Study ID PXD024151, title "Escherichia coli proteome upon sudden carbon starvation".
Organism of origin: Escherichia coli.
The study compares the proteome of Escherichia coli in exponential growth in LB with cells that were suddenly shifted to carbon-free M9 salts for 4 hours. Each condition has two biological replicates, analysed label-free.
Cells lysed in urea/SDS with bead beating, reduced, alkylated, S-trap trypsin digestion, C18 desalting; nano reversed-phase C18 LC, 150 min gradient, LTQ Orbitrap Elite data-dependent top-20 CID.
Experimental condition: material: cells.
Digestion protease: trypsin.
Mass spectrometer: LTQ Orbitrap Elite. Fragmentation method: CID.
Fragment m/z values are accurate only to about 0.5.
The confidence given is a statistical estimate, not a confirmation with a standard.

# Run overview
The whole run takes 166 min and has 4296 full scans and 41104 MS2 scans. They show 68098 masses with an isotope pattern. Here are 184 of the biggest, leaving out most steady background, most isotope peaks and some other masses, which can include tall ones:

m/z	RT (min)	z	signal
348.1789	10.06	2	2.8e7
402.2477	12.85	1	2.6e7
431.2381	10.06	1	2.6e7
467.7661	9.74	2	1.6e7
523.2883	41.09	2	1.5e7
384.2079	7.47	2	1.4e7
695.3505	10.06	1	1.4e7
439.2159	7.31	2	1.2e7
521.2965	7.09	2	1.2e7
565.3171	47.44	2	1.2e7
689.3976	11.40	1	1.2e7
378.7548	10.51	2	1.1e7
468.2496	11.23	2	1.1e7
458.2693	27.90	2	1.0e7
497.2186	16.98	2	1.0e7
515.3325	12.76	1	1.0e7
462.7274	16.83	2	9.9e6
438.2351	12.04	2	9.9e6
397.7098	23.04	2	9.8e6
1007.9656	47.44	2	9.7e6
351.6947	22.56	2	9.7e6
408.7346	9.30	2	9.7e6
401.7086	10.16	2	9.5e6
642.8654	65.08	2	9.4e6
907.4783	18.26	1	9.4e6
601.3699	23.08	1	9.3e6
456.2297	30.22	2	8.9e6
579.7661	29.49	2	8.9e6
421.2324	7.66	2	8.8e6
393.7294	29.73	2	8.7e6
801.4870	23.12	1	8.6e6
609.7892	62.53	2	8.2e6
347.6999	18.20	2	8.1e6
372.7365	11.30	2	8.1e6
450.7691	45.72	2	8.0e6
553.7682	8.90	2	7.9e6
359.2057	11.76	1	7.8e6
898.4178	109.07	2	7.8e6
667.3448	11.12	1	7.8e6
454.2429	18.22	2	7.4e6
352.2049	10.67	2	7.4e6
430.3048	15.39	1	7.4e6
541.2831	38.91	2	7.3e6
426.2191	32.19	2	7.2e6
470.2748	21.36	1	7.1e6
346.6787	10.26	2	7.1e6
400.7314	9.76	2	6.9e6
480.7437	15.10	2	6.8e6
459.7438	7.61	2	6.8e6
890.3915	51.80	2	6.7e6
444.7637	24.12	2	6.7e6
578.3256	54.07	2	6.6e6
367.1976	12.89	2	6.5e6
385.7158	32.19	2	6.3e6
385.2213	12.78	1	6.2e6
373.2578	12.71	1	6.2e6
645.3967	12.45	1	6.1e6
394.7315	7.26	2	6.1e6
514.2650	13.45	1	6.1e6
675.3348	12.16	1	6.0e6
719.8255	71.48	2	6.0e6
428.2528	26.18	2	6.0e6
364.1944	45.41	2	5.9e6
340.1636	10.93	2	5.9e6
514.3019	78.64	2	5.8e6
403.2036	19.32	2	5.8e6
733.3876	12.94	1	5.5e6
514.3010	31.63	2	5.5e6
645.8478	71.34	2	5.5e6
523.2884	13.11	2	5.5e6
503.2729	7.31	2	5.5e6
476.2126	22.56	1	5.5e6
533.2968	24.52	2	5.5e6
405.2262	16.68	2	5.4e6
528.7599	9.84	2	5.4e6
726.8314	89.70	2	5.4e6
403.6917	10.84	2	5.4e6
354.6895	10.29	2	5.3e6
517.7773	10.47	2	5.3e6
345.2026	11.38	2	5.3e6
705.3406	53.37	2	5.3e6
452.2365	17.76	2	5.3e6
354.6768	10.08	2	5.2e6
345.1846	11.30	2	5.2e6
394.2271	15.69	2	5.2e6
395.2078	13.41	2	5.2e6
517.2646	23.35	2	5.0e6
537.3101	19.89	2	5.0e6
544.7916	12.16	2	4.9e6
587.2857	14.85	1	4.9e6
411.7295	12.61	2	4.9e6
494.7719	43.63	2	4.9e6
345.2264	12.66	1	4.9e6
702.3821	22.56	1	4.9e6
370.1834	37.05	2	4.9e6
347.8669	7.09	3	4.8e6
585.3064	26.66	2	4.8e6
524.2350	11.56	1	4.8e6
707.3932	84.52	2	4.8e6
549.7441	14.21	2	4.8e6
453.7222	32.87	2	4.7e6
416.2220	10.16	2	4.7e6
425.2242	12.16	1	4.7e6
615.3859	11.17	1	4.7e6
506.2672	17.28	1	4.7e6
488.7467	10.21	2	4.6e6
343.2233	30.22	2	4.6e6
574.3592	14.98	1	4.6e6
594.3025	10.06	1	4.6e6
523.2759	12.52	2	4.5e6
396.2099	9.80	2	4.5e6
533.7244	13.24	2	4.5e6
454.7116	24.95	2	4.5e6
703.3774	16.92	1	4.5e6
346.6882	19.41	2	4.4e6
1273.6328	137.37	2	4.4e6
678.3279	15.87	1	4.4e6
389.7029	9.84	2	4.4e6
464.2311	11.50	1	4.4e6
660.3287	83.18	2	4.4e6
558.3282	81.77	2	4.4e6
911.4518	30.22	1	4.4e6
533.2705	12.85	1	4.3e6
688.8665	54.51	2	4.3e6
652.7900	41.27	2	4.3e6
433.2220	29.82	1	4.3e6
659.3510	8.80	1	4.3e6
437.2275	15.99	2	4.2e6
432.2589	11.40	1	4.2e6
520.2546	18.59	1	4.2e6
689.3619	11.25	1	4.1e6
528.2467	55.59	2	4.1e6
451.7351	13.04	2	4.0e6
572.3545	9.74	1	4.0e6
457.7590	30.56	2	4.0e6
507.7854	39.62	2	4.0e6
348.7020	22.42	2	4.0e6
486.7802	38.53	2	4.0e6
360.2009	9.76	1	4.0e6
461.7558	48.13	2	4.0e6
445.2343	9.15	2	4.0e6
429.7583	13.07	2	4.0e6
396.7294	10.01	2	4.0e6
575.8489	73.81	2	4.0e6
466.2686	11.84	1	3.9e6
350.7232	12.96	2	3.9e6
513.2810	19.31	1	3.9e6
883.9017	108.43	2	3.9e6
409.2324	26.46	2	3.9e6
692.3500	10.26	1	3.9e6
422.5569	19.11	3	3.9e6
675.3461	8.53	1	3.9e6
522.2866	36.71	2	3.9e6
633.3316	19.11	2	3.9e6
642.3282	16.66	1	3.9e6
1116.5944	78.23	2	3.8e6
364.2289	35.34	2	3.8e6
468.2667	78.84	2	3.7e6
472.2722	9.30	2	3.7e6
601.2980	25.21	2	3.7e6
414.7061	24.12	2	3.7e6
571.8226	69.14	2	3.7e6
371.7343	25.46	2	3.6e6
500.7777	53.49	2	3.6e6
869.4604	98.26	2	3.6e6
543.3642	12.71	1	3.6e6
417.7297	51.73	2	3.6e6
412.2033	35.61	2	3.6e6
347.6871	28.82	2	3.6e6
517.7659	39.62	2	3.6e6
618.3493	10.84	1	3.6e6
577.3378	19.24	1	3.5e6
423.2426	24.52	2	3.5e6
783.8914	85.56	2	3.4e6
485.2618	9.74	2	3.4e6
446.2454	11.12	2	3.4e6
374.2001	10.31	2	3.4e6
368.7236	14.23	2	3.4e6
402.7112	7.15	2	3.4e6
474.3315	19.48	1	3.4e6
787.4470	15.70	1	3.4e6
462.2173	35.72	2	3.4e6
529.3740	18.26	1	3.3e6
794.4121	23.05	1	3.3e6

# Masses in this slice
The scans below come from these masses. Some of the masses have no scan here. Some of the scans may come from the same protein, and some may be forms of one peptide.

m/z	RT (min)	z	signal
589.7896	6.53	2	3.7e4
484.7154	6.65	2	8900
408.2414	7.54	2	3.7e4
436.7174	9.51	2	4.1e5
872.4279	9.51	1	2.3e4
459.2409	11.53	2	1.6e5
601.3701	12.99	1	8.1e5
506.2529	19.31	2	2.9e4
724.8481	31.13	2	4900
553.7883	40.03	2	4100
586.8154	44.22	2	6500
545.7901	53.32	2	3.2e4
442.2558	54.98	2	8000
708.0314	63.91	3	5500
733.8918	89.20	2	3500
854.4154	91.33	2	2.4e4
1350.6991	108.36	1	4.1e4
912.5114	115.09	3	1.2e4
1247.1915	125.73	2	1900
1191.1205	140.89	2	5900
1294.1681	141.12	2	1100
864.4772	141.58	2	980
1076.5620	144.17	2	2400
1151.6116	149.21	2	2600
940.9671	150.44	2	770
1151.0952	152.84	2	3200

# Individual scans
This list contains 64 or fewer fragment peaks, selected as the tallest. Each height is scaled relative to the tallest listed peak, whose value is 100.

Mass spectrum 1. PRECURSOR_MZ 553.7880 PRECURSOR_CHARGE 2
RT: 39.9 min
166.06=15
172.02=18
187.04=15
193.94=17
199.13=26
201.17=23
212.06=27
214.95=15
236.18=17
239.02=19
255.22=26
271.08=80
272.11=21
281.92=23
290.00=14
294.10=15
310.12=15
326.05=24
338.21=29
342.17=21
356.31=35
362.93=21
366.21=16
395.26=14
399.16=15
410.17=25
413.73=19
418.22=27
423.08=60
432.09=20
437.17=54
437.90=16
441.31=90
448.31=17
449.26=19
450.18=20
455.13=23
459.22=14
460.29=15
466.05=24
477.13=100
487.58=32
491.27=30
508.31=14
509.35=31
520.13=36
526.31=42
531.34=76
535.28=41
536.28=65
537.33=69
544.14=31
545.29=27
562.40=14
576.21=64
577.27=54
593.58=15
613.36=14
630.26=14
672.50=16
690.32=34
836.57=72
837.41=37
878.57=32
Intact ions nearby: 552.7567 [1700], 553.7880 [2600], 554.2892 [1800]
What each peak is: 477.13 -> y4, 576.21 -> y5 +V, 836.57 -> y7 +M(ox)I, 172.02 -> b2 +NG, 271.08 -> b3 +V, 418.22 -> b4 +M(ox), 531.34 -> b5 +I, 630.26 -> b6 +V, 613.36 -> b6-NH3, 459.22 -> y4-H2O or y8-H2O 2+, 837.41 -> y7 isotope
Leading candidate: NGVM(ox)IVNTSR
Posterior probability: 99%
Protein: D-lactate dehydrogenase (ldhA, P52643)

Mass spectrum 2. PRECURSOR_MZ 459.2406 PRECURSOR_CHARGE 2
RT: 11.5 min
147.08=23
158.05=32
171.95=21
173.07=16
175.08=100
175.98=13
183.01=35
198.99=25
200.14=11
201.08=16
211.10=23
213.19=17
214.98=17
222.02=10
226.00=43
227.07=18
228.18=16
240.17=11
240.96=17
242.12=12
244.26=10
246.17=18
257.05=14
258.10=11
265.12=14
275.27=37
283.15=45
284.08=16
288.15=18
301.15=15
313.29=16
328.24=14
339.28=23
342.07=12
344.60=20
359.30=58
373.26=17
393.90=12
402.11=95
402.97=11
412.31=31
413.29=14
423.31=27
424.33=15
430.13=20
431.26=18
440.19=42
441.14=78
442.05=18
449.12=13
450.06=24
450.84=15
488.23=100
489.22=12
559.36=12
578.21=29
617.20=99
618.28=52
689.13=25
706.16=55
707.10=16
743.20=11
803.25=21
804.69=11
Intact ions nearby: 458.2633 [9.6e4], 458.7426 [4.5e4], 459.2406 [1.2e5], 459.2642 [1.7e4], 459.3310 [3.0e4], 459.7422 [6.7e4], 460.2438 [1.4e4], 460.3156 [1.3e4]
What each peak is: 175.08 -> y1 +R, 288.15 -> y2 +I, 359.30 -> y3 +A, 488.23 -> y4 +E, 617.20 -> y5 +E, 373.26 -> y6 2+ +K, 301.15 -> b3 +GDK, 430.13 -> b4 +E, 559.36 -> b5 +E, 743.20 -> b7 +AI, 283.15 -> b3-H2O, 450.06 -> parent-H2O 2+, 489.22 -> y4 isotope, 618.28 -> y5 isotope
Leading candidate: GDKEEAIR
Posterior probability: 99%
Protein: Multiphosphoryl transfer protein (fruB, P69812)

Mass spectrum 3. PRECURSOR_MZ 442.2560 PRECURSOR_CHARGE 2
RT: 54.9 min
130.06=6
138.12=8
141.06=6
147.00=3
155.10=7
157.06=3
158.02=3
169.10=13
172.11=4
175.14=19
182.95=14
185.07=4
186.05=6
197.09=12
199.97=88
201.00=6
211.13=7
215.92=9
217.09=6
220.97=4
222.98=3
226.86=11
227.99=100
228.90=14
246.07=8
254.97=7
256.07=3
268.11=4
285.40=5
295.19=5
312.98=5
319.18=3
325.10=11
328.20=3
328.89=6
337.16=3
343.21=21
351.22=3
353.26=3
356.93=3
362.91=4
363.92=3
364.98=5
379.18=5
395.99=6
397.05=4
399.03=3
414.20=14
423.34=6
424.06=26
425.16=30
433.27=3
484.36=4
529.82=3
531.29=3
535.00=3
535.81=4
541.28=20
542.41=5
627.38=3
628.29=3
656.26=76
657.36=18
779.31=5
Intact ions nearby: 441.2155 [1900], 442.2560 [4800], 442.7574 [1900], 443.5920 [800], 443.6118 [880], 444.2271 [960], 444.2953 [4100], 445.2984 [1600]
What each peak is: 175.14 -> y1 +R, 246.07 -> y2 +A, 541.28 -> y5 +VPV, 656.26 -> y6 +D, 227.99 -> b2 +NL, 343.21 -> b3 +D, 157.06 -> y1-H2O, 211.13 -> b2-NH3, 325.10 -> b3-H2O, 424.06 -> b4-H2O, 199.97 -> a2, 414.20 -> a4, 425.16 -> b4-NH3 or y4-NH3, 542.41 -> y5 isotope, 657.36 -> y6 isotope
Leading candidate: NLDVPVAR
Posterior probability: 95%
Protein: DNA helicase IV (helD, P15038)

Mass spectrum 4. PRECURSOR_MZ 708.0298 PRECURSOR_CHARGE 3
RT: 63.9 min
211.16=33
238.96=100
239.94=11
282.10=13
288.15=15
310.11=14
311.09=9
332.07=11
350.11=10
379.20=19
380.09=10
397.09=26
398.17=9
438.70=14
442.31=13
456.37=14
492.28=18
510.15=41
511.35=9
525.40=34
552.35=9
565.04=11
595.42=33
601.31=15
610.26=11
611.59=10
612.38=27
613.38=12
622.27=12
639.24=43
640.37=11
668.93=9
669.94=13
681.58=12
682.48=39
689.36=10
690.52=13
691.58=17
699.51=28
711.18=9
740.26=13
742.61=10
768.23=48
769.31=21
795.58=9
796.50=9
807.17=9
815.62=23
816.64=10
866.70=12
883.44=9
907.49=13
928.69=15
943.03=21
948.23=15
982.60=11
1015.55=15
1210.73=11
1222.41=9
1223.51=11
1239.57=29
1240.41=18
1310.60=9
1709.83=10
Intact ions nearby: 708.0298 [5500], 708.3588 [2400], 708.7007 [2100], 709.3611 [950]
What each peak is: 612.38 -> y5, 699.51 -> y6 +S, 350.11 -> y6 2+, 883.44 -> y8 +AL, 442.31 -> y8 2+, 742.61 -> y13 2+, 807.17 -> y14 2+ +E, 397.09 -> b4, 510.15 -> b5 +L, 639.24 -> b6 +E, 768.23 -> b7 +E, 1239.57 -> b11, 1310.60 -> b12 +A, 668.93 -> y12-H2O 2+, 238.96 -> b2-H2O, 310.11 -> b3-H2O, 379.20 -> b4-H2O, 492.28 -> b5-H2O, 622.27 -> b6-NH3, 740.26 -> a7, 795.58 -> b15-H2O 2+ or y7-NH3, 398.17 -> b4 isotope, 613.38 -> y5 isotope, 640.37 -> b6 isotope, 769.31 -> b7 isotope, 1240.41 -> b11 isotope
Leading candidate: QQAS(-h2o)LEEQNNDALSPAIRR
Posterior probability: 55%
Could also be: QQASLEEQNND(-h2o)ALSPAIRR [25%]; none of these [20%]
The site of the modification is ambiguous.
Protein: Dihydrolipoyllysine-residue succinyltransferase component of 2-oxoglutarate dehydrogenase complex (sucB, P0AFG7)

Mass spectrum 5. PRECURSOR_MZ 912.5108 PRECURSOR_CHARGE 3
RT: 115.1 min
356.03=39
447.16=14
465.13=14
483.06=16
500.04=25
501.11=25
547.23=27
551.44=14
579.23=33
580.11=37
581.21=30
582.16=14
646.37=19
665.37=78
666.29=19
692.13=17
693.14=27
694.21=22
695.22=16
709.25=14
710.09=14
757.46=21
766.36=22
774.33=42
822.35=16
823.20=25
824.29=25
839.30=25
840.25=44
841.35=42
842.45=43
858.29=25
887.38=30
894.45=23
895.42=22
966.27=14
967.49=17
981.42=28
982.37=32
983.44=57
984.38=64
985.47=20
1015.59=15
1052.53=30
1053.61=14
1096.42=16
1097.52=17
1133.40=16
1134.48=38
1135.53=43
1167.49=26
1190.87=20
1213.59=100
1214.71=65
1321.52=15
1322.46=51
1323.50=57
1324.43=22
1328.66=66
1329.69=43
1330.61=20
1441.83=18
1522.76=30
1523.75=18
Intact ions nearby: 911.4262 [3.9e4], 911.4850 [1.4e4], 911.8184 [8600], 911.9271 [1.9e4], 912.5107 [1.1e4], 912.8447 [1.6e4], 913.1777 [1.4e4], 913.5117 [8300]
What each peak is: 547.23 -> y5, 646.37 -> y6 +V, 774.33 -> y7 +Q, 887.38 -> y8 +I, 1015.59 -> y9 +Q, 1213.59 -> y11 +PT, 1328.66 -> y12 +D, 1441.83 -> y13 +I, 842.45 -> y16 2+ +GGQ, 1190.87 -> y24 2+, 356.03 -> b3 +NKI, 665.37 -> b6 +PLV, 766.36 -> b7 +T, 1052.53 -> b11, 1522.76 -> b16, 981.42 -> b10 or b20 2+, 666.29 -> b6 isotope, 1053.61 -> b11 isotope, 1214.71 -> y11 isotope, 1329.69 -> y12 isotope, 1523.75 -> b16 isotope
Leading candidate: NKIPLVTTGGAGGQIDPTQIQVTDLAK
Posterior probability: 99%
Protein: tRNA threonylcarbamoyladenosine dehydratase (tcdA, Q46927)

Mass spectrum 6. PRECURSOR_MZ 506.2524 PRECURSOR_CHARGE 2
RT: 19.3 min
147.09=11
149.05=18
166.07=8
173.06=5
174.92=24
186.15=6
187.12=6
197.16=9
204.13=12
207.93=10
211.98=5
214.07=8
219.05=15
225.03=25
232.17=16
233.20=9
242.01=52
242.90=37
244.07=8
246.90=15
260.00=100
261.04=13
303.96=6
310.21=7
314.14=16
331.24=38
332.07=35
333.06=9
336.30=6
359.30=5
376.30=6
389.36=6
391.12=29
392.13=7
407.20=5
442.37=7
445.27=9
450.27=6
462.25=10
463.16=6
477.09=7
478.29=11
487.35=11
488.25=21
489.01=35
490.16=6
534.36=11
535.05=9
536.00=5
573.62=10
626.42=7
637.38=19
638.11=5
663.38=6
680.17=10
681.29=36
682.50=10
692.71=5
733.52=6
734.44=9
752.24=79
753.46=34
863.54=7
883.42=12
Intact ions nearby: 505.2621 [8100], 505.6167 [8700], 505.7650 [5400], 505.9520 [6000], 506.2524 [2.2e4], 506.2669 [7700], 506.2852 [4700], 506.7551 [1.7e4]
What each peak is: 147.09 -> y1 +K, 204.13 -> y2 +G, 534.36 -> y5 +SDK, 681.29 -> y6 +F, 752.24 -> y7 +A, 260.00 -> b2 +MQ, 331.24 -> b3 +A, 478.29 -> b4 +F, 680.17 -> b6 +SD, 186.15 -> y2-H2O, 734.44 -> y7-H2O, 863.54 -> y8-NH3, 242.01 -> b2-H2O, 232.17 -> a2, 450.27 -> a4, 314.14 -> b3-NH3 or y3-H2O
Leading candidate: MQAFSDKGK
Posterior probability: 99%
Protein: Lipopolysaccharide export system protein LptA (lptA, P0ADV3)

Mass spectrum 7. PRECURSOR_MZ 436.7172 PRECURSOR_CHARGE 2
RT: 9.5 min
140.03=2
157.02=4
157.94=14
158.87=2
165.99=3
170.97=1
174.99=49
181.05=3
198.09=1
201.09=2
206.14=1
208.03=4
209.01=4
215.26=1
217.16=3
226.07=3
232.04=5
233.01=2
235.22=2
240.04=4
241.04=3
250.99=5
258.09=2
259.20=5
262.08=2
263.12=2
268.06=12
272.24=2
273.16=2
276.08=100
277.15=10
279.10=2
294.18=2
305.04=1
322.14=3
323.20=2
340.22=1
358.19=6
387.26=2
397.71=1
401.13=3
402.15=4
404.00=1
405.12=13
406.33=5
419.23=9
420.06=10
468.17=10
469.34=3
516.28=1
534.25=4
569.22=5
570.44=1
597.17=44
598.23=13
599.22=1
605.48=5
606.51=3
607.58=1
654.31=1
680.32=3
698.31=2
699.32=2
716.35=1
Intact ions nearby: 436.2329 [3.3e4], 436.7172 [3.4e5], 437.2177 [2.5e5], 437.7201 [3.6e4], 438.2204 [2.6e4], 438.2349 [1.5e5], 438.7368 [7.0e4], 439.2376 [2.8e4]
What each peak is: 174.99 -> y1 +R, 276.08 -> y2 +T, 405.12 -> y3 +E, 534.25 -> y4 +E, 268.06 -> b2 +(pyro)-QR, 468.17 -> b4 +AE, 597.17 -> b5 +E, 157.02 -> y1-H2O, 157.94 -> y1-NH3, 258.09 -> y2-H2O, 250.99 -> b2-NH3, 322.14 -> b3-NH3, 680.32 -> b6-H2O, 240.04 -> a2, 569.22 -> a5, 469.34 -> b4 isotope, 598.23 -> b5 isotope
Leading candidate: (pyro)-QRAEETR
Posterior probability: 99%
Protein: Uncharacterized tRNA/rRNA methyltransferase YfiF (yfiF, P0AGJ6)

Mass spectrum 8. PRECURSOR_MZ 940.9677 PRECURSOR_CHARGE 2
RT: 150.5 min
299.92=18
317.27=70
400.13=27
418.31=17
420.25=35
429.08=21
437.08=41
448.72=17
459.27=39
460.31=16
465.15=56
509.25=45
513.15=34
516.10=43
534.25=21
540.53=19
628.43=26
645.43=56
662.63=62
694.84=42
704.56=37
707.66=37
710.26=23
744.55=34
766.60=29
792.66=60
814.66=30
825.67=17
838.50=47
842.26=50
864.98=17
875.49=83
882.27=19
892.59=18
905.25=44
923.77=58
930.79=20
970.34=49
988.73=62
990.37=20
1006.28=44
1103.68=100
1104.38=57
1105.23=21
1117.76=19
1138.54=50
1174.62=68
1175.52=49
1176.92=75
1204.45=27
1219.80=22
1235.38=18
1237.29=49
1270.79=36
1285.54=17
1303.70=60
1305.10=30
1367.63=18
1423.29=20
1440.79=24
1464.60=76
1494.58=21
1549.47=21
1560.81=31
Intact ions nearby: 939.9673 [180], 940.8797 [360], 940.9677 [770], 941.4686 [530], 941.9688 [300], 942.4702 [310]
What each peak is: 317.27 -> y3 +GIK, 459.27 -> y5 +AA, 645.43 -> y6 +W, 744.55 -> y7 +V, 875.49 -> y8 +M, 988.73 -> y9 +L, 1103.68 -> y10 +D, 1174.62 -> y11 +A, 1303.70 -> y12 +E, 465.15 -> b4, 628.43 -> y6-NH3, 460.31 -> y5 isotope, 1175.52 -> y11 isotope
Leading candidate: DGEYIEADLMVWAAGIK
Posterior probability: 99%
Protein: Type II NADH:quinone oxidoreductase (ndh, P00393)

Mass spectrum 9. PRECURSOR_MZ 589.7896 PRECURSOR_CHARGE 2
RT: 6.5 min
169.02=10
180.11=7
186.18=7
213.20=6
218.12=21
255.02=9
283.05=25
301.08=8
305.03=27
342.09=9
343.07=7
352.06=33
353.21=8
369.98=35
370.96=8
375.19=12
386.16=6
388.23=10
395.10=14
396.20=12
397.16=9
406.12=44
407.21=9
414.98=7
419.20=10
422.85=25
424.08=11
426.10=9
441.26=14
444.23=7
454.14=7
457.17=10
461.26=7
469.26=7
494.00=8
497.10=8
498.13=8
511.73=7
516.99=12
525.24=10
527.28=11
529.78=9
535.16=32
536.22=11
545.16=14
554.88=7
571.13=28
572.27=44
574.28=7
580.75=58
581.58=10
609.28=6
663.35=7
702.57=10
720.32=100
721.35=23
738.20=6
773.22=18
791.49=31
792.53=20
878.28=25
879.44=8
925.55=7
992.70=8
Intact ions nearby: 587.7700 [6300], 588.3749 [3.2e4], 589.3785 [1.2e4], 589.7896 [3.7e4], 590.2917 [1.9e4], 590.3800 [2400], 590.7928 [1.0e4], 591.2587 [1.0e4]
What each peak is: 218.12 -> y2 +AK, 305.03 -> y3 +S, 406.12 -> y4 +T, 535.16 -> y5 +E, 663.35 -> y6 +K, 720.32 -> y7 +G, 791.49 -> y8 +A, 878.28 -> y9 +S, 525.24 -> y11 2+ +GN, 301.08 -> b3 +EGN, 773.22 -> b8, 169.02 -> b2-H2O, 283.05 -> b3-H2O, 369.98 -> b4-H2O, 498.13 -> b6-H2O, 580.75 -> parent-H2O 2+, 407.21 -> y4 isotope, 536.22 -> y5 isotope, 721.35 -> y7 isotope, 792.53 -> y8 isotope, 879.44 -> y9 isotope
Leading candidate: EGNSAGKETSAK
Posterior probability: 99%
Protein: Dihydrolipoyllysine-residue succinyltransferase component of 2-oxoglutarate dehydrogenase complex (sucB, P0AFG7)

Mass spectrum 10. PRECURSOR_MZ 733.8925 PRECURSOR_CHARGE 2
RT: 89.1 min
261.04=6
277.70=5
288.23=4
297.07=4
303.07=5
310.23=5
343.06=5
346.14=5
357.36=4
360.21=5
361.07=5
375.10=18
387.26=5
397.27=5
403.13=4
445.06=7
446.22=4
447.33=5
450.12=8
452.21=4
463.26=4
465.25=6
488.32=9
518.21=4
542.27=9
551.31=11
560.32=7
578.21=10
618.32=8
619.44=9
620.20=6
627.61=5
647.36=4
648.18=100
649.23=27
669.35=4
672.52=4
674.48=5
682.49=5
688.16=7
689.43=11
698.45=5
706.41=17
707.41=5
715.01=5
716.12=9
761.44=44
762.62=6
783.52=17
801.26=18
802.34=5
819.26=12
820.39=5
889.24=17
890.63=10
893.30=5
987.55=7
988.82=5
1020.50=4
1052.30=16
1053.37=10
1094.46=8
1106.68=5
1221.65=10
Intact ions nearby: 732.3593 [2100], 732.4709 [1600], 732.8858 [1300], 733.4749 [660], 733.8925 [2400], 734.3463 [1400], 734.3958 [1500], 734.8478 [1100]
What each peak is: 303.07 -> y2 +QR, 450.12 -> y3 +M(ox), 551.31 -> y4 +T, 648.18 -> y5 +P, 761.44 -> y6 +L, 889.24 -> y7 +Q, 1052.30 -> y8 +Y, 578.21 -> b5, 706.41 -> b6 +Q, 819.26 -> b7 +L, 397.27 -> b4-H2O, 560.32 -> b5-H2O, 688.16 -> b6-H2O, 689.43 -> b6-NH3, 801.26 -> b7-H2O, 387.26 -> a4, 649.23 -> y5 isotope, 707.41 -> b6 isotope, 762.62 -> y6 isotope, 820.39 -> b7 isotope, 1053.37 -> y8 isotope
Leading candidate: LSTLYQLPTM(ox)QR
Posterior probability: 99%
Protein: Transcription-repair-coupling factor (mfd, P30958)

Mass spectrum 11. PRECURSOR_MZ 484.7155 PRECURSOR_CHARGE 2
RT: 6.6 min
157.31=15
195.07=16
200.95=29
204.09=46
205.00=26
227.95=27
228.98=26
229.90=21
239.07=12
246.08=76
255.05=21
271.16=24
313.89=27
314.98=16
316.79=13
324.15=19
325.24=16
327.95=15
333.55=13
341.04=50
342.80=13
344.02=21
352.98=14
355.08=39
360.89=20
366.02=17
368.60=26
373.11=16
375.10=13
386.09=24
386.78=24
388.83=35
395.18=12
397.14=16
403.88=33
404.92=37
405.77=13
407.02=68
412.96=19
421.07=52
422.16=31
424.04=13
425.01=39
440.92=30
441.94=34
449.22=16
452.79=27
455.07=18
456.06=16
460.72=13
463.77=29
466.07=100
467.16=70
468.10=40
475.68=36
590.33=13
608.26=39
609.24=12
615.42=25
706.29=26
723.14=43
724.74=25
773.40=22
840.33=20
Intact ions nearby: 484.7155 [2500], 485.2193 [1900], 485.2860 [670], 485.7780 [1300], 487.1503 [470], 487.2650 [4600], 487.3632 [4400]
What each peak is: 204.09 -> y2 +GK, 608.26 -> y5 +EM(ox)K, 723.14 -> y6 +D, 246.08 -> b2 +MN, 360.89 -> b3 +D, 706.29 -> y6-NH3, 227.95 -> b2-H2O, 344.02 -> b3-NH3, 475.68 -> parent-H2O 2+, 609.24 -> y5 isotope
Leading candidate: MNDEM(ox)KGK
Posterior probability: 90%
Protein: Uncharacterized tRNA/rRNA methyltransferase YfiF (yfiF, P0AGJ6)

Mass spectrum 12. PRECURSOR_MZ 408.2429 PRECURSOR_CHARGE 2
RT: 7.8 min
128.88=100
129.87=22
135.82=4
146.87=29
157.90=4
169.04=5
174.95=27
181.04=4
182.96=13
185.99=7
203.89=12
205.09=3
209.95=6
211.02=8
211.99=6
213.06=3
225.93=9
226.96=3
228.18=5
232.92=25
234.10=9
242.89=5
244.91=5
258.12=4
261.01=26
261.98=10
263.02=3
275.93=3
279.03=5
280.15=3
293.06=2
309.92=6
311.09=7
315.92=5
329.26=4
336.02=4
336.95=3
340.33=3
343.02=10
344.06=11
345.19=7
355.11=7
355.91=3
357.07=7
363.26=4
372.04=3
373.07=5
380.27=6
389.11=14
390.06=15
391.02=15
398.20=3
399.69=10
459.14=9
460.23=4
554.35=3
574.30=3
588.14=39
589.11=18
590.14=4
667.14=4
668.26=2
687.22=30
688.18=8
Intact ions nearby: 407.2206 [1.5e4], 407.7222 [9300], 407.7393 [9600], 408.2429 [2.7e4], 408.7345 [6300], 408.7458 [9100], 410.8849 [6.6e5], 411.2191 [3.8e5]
What each peak is: 174.95 -> y1 +R, 459.14 -> y4 +NAV, 588.14 -> y5 +E, 687.22 -> y6 +V, 344.06 -> y6 2+, 228.18 -> b2 +KV, 357.07 -> b3 +E, 209.95 -> b2-H2O, 211.02 -> b2-NH3, 589.11 -> y5 isotope, 688.18 -> y6 isotope
Leading candidate: KVENAVR
Posterior probability: 95%
Protein: Zinc/cadmium/lead-transporting P-type ATPase (zntA, P37617)

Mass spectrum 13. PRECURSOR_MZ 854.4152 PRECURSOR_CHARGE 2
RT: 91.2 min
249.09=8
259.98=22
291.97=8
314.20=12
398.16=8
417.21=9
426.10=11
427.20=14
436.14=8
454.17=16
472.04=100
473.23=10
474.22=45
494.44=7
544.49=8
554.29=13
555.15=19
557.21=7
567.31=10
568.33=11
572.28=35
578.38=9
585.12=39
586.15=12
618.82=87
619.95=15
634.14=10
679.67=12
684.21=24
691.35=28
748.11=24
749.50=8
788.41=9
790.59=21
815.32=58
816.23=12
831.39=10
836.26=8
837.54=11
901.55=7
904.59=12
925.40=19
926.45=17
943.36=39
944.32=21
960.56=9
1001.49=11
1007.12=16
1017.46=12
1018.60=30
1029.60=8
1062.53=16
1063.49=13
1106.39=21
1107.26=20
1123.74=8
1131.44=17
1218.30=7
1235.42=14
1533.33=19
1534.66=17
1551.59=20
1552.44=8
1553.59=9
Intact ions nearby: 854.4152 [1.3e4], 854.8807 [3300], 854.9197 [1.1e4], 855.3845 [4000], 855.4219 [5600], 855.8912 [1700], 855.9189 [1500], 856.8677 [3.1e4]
What each peak is: 572.28 -> y4, 960.56 -> y7 +QME, 618.82 -> y9 2+ +LY, 472.04 -> b5, 585.12 -> b6 +L, 748.11 -> b7 +Y, 1007.12 -> b9 +QM, 426.10 -> y3-H2O, 427.20 -> y3-NH3, 554.29 -> y4-H2O, 555.15 -> y4-NH3, 684.21 -> y5-NH3, 815.32 -> y6-NH3, 943.36 -> y7-NH3, 1106.39 -> y8-NH3, 1218.30 -> y9-H2O, 454.17 -> b5-H2O, 557.21 -> a6, 473.23 -> b5 isotope, 586.15 -> b6 isotope, 816.23 -> y6-NH3 isotope, 944.32 -> y7-NH3 isotope
Leading candidate: (pyro)-QTSGDLYQMEQIRR
Posterior probability: 90%
Protein: N-acetylneuraminate lyase (nanA, P0A6L5)

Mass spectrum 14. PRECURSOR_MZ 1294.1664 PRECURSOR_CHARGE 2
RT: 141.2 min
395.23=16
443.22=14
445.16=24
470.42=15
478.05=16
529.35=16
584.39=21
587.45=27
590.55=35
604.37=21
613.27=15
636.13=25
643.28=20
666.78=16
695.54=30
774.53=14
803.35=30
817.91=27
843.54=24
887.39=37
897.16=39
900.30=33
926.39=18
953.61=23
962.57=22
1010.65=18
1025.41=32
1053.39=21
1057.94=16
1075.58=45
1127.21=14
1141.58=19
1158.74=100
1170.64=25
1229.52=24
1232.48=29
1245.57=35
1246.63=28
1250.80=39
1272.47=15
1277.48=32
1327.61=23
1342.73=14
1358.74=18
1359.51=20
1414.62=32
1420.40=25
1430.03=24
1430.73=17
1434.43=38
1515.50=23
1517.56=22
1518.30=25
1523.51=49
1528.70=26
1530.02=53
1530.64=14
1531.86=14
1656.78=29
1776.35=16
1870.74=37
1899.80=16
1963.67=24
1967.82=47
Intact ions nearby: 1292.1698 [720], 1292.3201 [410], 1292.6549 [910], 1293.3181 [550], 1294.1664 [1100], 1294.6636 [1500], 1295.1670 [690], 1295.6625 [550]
What each peak is: 803.35 -> y7, 1075.58 -> y10 +NSA, 1245.57 -> y12 +GL, 1358.74 -> y13 +L, 1528.70 -> y15 +VA, 1656.78 -> y16 +K, 445.16 -> b4, 1158.74 -> b10, 1229.52 -> b11 +A, 1342.73 -> b12 +L, 584.39 -> y5-H2O, 1170.64 -> y11-H2O, 1141.58 -> b10-NH3, 1967.82 -> b19-H2O, 1246.63 -> y12 isotope
Leading candidate: (pyro)-QAFDDEELKVALGLNSANSINISR
Posterior probability: 90%
Protein: Threonine synthase (thrC, P00934)

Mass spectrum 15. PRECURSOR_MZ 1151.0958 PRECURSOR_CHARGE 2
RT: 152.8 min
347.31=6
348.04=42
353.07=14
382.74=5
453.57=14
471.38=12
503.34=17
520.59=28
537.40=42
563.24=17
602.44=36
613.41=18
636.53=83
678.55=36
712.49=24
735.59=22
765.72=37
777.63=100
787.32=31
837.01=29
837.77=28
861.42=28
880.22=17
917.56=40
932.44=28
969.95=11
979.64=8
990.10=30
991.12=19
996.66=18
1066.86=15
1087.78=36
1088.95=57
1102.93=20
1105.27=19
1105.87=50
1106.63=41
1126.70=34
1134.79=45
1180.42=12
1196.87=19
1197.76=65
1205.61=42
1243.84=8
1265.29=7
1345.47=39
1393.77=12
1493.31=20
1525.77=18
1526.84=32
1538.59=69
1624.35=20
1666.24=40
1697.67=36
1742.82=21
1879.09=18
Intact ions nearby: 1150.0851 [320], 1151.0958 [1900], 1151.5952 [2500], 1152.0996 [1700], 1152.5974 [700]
What each peak is: 563.24 -> y5, 996.66 -> y9, 1196.87 -> y11 +AE, 1666.24 -> y16, 353.07 -> b4, 537.40 -> b6 +AL, 636.53 -> b7 +V, 1105.87 -> b12, 1525.77 -> b16, 979.64 -> y9-NH3, 520.59 -> b6-NH3, 1087.78 -> b12-H2O
Leading candidate: (pyro)-QVAAALVQAGNVAEGYVNGM(ox)LAR
Posterior probability: 90%
Protein: Multiphosphoryl transfer protein (fruB, P69812)

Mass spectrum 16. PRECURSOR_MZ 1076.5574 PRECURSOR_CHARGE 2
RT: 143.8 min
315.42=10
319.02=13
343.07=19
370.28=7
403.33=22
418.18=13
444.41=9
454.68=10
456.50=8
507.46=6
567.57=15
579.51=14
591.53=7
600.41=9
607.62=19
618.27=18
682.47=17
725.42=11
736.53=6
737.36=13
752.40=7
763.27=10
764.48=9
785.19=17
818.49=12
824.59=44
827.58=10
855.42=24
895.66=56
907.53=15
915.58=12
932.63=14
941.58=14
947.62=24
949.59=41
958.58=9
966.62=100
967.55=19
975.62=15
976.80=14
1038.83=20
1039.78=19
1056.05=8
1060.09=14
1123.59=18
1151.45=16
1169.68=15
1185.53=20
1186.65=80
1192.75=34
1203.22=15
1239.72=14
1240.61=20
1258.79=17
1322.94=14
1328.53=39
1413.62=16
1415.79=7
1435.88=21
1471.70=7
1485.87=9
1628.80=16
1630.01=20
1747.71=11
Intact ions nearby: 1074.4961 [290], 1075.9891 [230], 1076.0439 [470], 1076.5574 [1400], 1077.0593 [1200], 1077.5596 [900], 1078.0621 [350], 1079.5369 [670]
What each peak is: 737.36 -> y6, 824.59 -> y7 +S, 895.66 -> y8 +A, 966.62 -> y9 +A, 1192.75 -> y11 +LI, 1435.88 -> y13 +NE, 618.27 -> b5, 1186.65 -> b10, 1328.53 -> b12 +AA, 1415.79 -> b13 +S, 1628.80 -> b15 +NV, 507.46 -> y4-NH3, 949.59 -> y9-NH3, 343.07 -> b3-H2O, 600.41 -> b5-H2O, 1169.68 -> b10-NH3, 1239.72 -> b11-H2O, 1240.61 -> b11-NH3, 932.63 -> a8, 967.55 -> y9 isotope
Leading candidate: SSWQEVNELIAASNVYTIK
Posterior probability: 90%
Protein: Respiratory nitrate reductase 1 alpha chain (narG, P09152)

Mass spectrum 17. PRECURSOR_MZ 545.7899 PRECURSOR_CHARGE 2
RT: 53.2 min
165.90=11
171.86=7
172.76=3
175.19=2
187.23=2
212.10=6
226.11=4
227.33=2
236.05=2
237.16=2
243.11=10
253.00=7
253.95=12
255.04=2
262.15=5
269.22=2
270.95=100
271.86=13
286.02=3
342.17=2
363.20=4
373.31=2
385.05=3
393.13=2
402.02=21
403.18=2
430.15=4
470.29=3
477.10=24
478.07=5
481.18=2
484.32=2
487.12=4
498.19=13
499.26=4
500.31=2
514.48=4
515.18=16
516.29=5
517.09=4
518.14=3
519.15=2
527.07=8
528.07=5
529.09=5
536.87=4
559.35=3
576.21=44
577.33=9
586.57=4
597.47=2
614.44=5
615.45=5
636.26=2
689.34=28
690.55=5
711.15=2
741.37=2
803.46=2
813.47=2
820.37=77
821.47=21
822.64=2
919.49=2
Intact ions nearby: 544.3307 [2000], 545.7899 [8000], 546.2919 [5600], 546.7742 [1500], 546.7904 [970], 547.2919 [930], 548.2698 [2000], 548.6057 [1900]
Compared with scan 1, the neutral mass is about 16.00 Da lighter. Recurring here: scan 1's b2, b3, y4 and y5. Moved by the same mass: scan 1's b4 to 402.02, b5 to 515.18, y7 to 820.37.
What each peak is: 262.15 -> y2 +SR, 363.20 -> y3 +T, 477.10 -> y4 +N, 576.21 -> y5 +V, 689.34 -> y6 +I, 820.37 -> y7 +M, 171.86 -> b2 +NG, 270.95 -> b3 +V, 402.02 -> b4 +M, 515.18 -> b5 +I, 253.00 -> b3-H2O, 253.95 -> b3-NH3, 385.05 -> b4-NH3, 498.19 -> b5-NH3, 243.11 -> a3, 536.87 -> parent-H2O 2+, 403.18 -> b4 isotope, 478.07 -> y4 isotope, 499.26 -> b5-NH3 isotope, 516.29 -> b5 isotope, 577.33 -> y5 isotope, 821.47 -> y7 isotope
Leading candidate: NGVMIVNTSR
Posterior probability: 99%
Protein: D-lactate dehydrogenase (ldhA, P52643)

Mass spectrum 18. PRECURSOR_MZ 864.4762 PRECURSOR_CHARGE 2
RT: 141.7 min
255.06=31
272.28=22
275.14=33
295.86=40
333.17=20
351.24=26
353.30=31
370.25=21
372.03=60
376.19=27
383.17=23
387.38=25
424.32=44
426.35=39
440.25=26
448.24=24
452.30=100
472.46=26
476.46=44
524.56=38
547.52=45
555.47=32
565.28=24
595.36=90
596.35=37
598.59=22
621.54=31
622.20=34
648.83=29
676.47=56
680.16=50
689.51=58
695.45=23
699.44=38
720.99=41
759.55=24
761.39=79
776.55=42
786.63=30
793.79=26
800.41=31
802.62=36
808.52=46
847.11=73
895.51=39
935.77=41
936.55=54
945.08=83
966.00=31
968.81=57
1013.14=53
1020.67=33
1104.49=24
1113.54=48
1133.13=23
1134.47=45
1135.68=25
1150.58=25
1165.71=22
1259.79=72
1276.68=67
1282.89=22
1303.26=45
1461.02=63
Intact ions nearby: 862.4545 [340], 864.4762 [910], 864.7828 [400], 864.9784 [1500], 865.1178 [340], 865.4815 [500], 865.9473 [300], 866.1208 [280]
What each peak is: 448.24 -> y4, 595.36 -> y5 +F, 935.77 -> y8 +QVL, 1276.68 -> y11 +NQV, 353.30 -> b4, 452.30 -> b5 +V, 1020.67 -> b10, 676.47 -> b7-H2O, 596.35 -> y5 isotope
Leading candidate: (pyro)-QLAGVNQVQVLFATEK
Posterior probability: 99%
Protein: Zinc/cadmium/lead-transporting P-type ATPase (zntA, P37617)

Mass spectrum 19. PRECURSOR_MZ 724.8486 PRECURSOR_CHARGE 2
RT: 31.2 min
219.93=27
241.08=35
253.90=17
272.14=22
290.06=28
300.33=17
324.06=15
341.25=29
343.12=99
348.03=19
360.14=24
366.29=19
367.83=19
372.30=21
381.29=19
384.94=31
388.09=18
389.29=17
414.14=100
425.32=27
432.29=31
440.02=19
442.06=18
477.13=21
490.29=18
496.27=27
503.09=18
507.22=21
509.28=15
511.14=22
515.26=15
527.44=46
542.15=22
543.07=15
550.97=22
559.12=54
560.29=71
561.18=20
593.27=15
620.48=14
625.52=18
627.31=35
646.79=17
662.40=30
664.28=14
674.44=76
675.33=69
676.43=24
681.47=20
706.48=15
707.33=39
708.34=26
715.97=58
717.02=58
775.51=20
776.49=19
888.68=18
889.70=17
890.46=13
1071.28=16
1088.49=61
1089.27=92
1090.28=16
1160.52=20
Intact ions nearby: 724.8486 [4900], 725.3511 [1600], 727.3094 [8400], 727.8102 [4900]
What each peak is: 360.14 -> y3 +GQR, 559.12 -> y5 +KA, 674.44 -> y6 +D, 775.51 -> y7 +T, 888.68 -> y8 +I, 509.28 -> y9 2+ +E, 1088.49 -> y10 +A, 290.06 -> b2 +EC(cam), 432.29 -> b4 +AA, 1089.27 -> b10, 272.14 -> b2-H2O, 343.12 -> b3-H2O, 414.14 -> b4-H2O, 715.97 -> parent-H2O 2+, 1090.28 -> b10 isotope
Leading candidate: EC(cam)AAEITDKAGQR
Posterior probability: 99%
Protein: Ribosomal RNA large subunit methyltransferase M (rlmM, P0ADR7)

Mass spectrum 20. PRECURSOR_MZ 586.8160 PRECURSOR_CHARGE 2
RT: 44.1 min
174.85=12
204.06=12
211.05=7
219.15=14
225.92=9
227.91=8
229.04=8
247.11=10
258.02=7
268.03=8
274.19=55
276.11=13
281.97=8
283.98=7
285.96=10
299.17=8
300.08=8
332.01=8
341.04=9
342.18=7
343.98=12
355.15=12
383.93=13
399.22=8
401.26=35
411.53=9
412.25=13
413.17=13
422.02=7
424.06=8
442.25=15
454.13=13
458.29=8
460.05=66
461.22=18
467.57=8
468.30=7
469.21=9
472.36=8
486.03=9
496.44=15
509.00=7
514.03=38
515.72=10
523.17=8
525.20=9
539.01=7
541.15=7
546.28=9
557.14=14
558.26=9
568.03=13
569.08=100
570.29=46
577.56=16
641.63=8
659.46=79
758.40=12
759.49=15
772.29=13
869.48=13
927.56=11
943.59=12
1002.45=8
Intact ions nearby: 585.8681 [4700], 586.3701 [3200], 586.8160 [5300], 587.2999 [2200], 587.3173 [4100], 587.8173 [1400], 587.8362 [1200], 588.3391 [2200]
What each peak is: 276.11 -> y2 +EK, 460.05 -> y4 +PS, 659.46 -> y6 +AK, 772.29 -> y7 +L, 1002.45 -> y9 +DD, 285.96 -> b3 +GLD, 401.26 -> b4 +D, 514.03 -> b5 +L, 268.03 -> b3-H2O, 869.48 -> y8-H2O or a9, 577.56 -> parent-H2O 2+, 461.22 -> y4 isotope
Leading candidate: GLDDLAKPSEK
Posterior probability: 99%
Protein: Pyruvate dehydrogenase [ubiquinone] (poxB, P07003)

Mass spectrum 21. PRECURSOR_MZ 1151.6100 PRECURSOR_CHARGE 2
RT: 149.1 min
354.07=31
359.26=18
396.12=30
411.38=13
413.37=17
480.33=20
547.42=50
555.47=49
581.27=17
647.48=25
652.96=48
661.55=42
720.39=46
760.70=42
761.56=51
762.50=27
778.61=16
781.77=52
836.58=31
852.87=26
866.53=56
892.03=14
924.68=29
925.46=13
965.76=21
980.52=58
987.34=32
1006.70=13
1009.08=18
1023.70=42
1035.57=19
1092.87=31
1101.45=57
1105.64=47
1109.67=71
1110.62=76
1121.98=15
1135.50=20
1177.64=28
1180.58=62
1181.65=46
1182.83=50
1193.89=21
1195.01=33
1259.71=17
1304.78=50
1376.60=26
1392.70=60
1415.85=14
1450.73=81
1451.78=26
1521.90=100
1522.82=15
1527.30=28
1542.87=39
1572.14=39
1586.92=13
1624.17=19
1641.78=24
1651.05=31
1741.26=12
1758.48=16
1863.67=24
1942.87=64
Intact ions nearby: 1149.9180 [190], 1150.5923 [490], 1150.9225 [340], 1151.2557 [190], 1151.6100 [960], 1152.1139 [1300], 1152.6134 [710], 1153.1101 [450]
What each peak is: 359.26 -> y3 +LAR, 547.42 -> y5 +GM, 661.55 -> y6 +N, 760.70 -> y7 +V, 980.52 -> y9 +GY, 1109.67 -> y10 +E, 1180.58 -> y11 +A, 1450.73 -> y14 +GNV, 1521.90 -> y15 +A, 761.56 -> y15 2+, 781.77 -> b8, 852.87 -> b9 +A, 1023.70 -> b11 +GN, 1193.89 -> b13 +VA, 1542.87 -> b16 +EGY, 1641.78 -> b17 +V, 1006.70 -> b11-NH3, 1304.78 -> b14-H2O, 413.37 -> a5, 1181.65 -> y11 isotope, 1451.78 -> y14 isotope, 1522.82 -> y15 isotope
Leading candidate: QVAAALVQAGNVAEGYVNGMLAR
Posterior probability: 99%
Protein: Multiphosphoryl transfer protein (fruB, P69812)

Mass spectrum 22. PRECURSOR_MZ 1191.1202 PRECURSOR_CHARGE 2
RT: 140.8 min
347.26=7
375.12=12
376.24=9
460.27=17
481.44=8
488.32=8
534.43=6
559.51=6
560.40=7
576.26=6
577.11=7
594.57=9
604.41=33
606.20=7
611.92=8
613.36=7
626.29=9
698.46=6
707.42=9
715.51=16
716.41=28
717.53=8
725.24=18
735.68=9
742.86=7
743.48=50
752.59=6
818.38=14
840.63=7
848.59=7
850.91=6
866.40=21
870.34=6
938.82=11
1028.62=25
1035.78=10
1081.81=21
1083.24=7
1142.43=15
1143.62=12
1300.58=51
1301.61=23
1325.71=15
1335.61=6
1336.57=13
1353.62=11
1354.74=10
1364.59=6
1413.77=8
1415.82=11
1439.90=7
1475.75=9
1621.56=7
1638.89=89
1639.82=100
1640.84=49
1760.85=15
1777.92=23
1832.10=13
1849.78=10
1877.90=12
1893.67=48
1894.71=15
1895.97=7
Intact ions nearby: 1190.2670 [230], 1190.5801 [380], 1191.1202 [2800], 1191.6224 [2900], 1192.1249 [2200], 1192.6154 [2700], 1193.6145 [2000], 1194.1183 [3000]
What each peak is: 604.41 -> y6, 818.38 -> y8 +TI, 1028.62 -> y10 +PL, 1142.43 -> y11 +N, 1300.58 -> y13 +GT, 1413.77 -> y14 +L, 707.42 -> y14 2+, 1638.89 -> y16 +PQ, 1893.67 -> y19 +PSA, 375.12 -> b3 +MGW, 488.32 -> b4 +L, 743.48 -> b7 +PSA, 840.63 -> b8 +P, 1081.81 -> b10 +QL, 1353.62 -> b13 +GTN, 1777.92 -> b17, 613.36 -> y12-H2O 2+, 698.46 -> y14-H2O 2+, 725.24 -> b7-H2O, 1335.61 -> b13-H2O, 1336.57 -> b13-NH3, 1760.85 -> b17-NH3, 460.27 -> a4, 715.51 -> a7, 1325.71 -> a13, 1877.90 -> a19, 1143.62 -> y11 isotope, 1301.61 -> y13 isotope, 1354.74 -> b13 isotope, 1639.82 -> y16 isotope, 1894.71 -> y19 isotope
Leading candidate: MGWLPSAPQLGTNPLTIAGEAEK
Posterior probability: 99%
Protein: Respiratory nitrate reductase 1 alpha chain (narG, P09152)

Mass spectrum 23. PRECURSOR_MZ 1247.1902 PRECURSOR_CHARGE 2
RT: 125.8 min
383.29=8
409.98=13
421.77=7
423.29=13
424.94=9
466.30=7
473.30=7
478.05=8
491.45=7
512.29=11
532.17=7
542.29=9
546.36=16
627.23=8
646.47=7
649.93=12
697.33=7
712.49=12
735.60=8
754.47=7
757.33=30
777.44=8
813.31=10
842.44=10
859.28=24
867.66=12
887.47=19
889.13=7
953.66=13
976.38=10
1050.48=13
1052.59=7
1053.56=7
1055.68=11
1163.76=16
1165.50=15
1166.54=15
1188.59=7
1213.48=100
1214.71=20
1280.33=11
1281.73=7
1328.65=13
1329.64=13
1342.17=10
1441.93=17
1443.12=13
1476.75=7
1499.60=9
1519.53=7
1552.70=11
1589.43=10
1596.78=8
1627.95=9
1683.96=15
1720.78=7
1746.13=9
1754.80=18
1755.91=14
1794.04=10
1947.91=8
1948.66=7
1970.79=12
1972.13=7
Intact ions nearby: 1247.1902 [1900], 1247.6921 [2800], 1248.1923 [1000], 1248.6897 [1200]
Compared with scan 5, the neutral mass is about 242.14 Da lighter. Recurring here: that scan's y6, y8, y11, y12, y13 and y16 2+. Shifted by that mass: scan 5's b6 to 423.29 (b4 here).
What each peak is: 646.47 -> y6, 887.47 -> y8 +IQ, 1213.48 -> y11 +PTQ, 1328.65 -> y12 +D, 1441.93 -> y13 +I, 1683.96 -> y16 +GGQ, 842.44 -> y16 2+, 1754.80 -> y17 +A, 423.29 -> b4, 867.66 -> b10, 1052.59 -> b12 +GQ, 1165.50 -> b13 +I, 757.33 -> y7-NH3, 712.49 -> y13-H2O 2+, 1552.70 -> y14-NH3, 1329.64 -> y12 isotope, 1443.12 -> y13 isotope, 1755.91 -> y17 isotope
Leading candidate: IPLVTTGGAGGQIDPTQIQVTDLAK
Posterior probability: 90%
Protein: tRNA threonylcarbamoyladenosine dehydratase (tcdA, Q46927)

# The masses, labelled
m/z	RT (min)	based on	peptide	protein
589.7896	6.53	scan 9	EGNSAGKETSAK	sucB
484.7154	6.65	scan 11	MNDEM(ox)KGK	yfiF
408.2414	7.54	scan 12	KVENAVR	zntA
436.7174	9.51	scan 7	(pyro)-QRAEETR	yfiF
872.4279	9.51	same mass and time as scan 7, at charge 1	(pyro)-QRAEETR	yfiF
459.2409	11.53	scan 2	GDKEEAIR	fruB
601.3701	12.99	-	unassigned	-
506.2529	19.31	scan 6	MQAFSDKGK	lptA
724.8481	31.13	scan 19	EC(cam)AAEITDKAGQR	rlmM
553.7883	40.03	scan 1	NGVM(ox)IVNTSR	ldhA
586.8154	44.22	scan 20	GLDDLAKPSEK	poxB
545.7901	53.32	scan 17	NGVMIVNTSR	ldhA
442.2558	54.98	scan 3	NLDVPVAR	helD
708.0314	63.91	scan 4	QQAS(-h2o)LEEQNNDALSPAIRR (site uncertain)	sucB
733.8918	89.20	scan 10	LSTLYQLPTM(ox)QR	mfd
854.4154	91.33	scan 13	(pyro)-QTSGDLYQMEQIRR	nanA
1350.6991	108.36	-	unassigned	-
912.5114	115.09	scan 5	NKIPLVTTGGAGGQIDPTQIQVTDLAK	tcdA
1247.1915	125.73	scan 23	IPLVTTGGAGGQIDPTQIQVTDLAK	tcdA
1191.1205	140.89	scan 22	MGWLPSAPQLGTNPLTIAGEAEK	narG
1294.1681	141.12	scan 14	(pyro)-QAFDDEELKVALGLNSANSINISR	thrC
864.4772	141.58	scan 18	(pyro)-QLAGVNQVQVLFATEK	zntA
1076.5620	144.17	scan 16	SSWQEVNELIAASNVYTIK	narG
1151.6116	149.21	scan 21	QVAAALVQAGNVAEGYVNGMLAR	fruB
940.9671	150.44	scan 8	DGEYIEADLMVWAAGIK	ndh
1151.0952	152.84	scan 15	(pyro)-QVAAALVQAGNVAEGYVNGM(ox)LAR	fruB

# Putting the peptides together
- Scans 2, 15 and 21: 2 peptides of Multiphosphoryl transfer protein (fruB, P69812). These scans cover residues 16-46 of its 376 residues.
- Scans 4 and 9: 2 peptides of Dihydrolipoyllysine-residue succinyltransferase component of 2-oxoglutarate dehydrogenase complex (sucB, P0AFG7). These scans cover residues 79-90 and 102-120 of its 405 residues.
- Scans 5 and 23: 2 peptides of tRNA threonylcarbamoyladenosine dehydratase (tcdA, Q46927). These scans cover residues 145-171 of its 268 residues.
- Scans 7 and 11: 2 peptides of Uncharacterized tRNA/rRNA methyltransferase YfiF (yfiF, P0AGJ6). These scans cover residues 1-8 and 103-109 of its 345 residues.
- Scans 12 and 18: 2 peptides of Zinc/cadmium/lead-transporting P-type ATPase (zntA, P37617). These scans cover residues 65-87 of its 732 residues.
- Scans 16 and 22: 2 peptides of Respiratory nitrate reductase 1 alpha chain (narG, P09152). These scans cover residues 161-179 and 653-675 of its 1247 residues.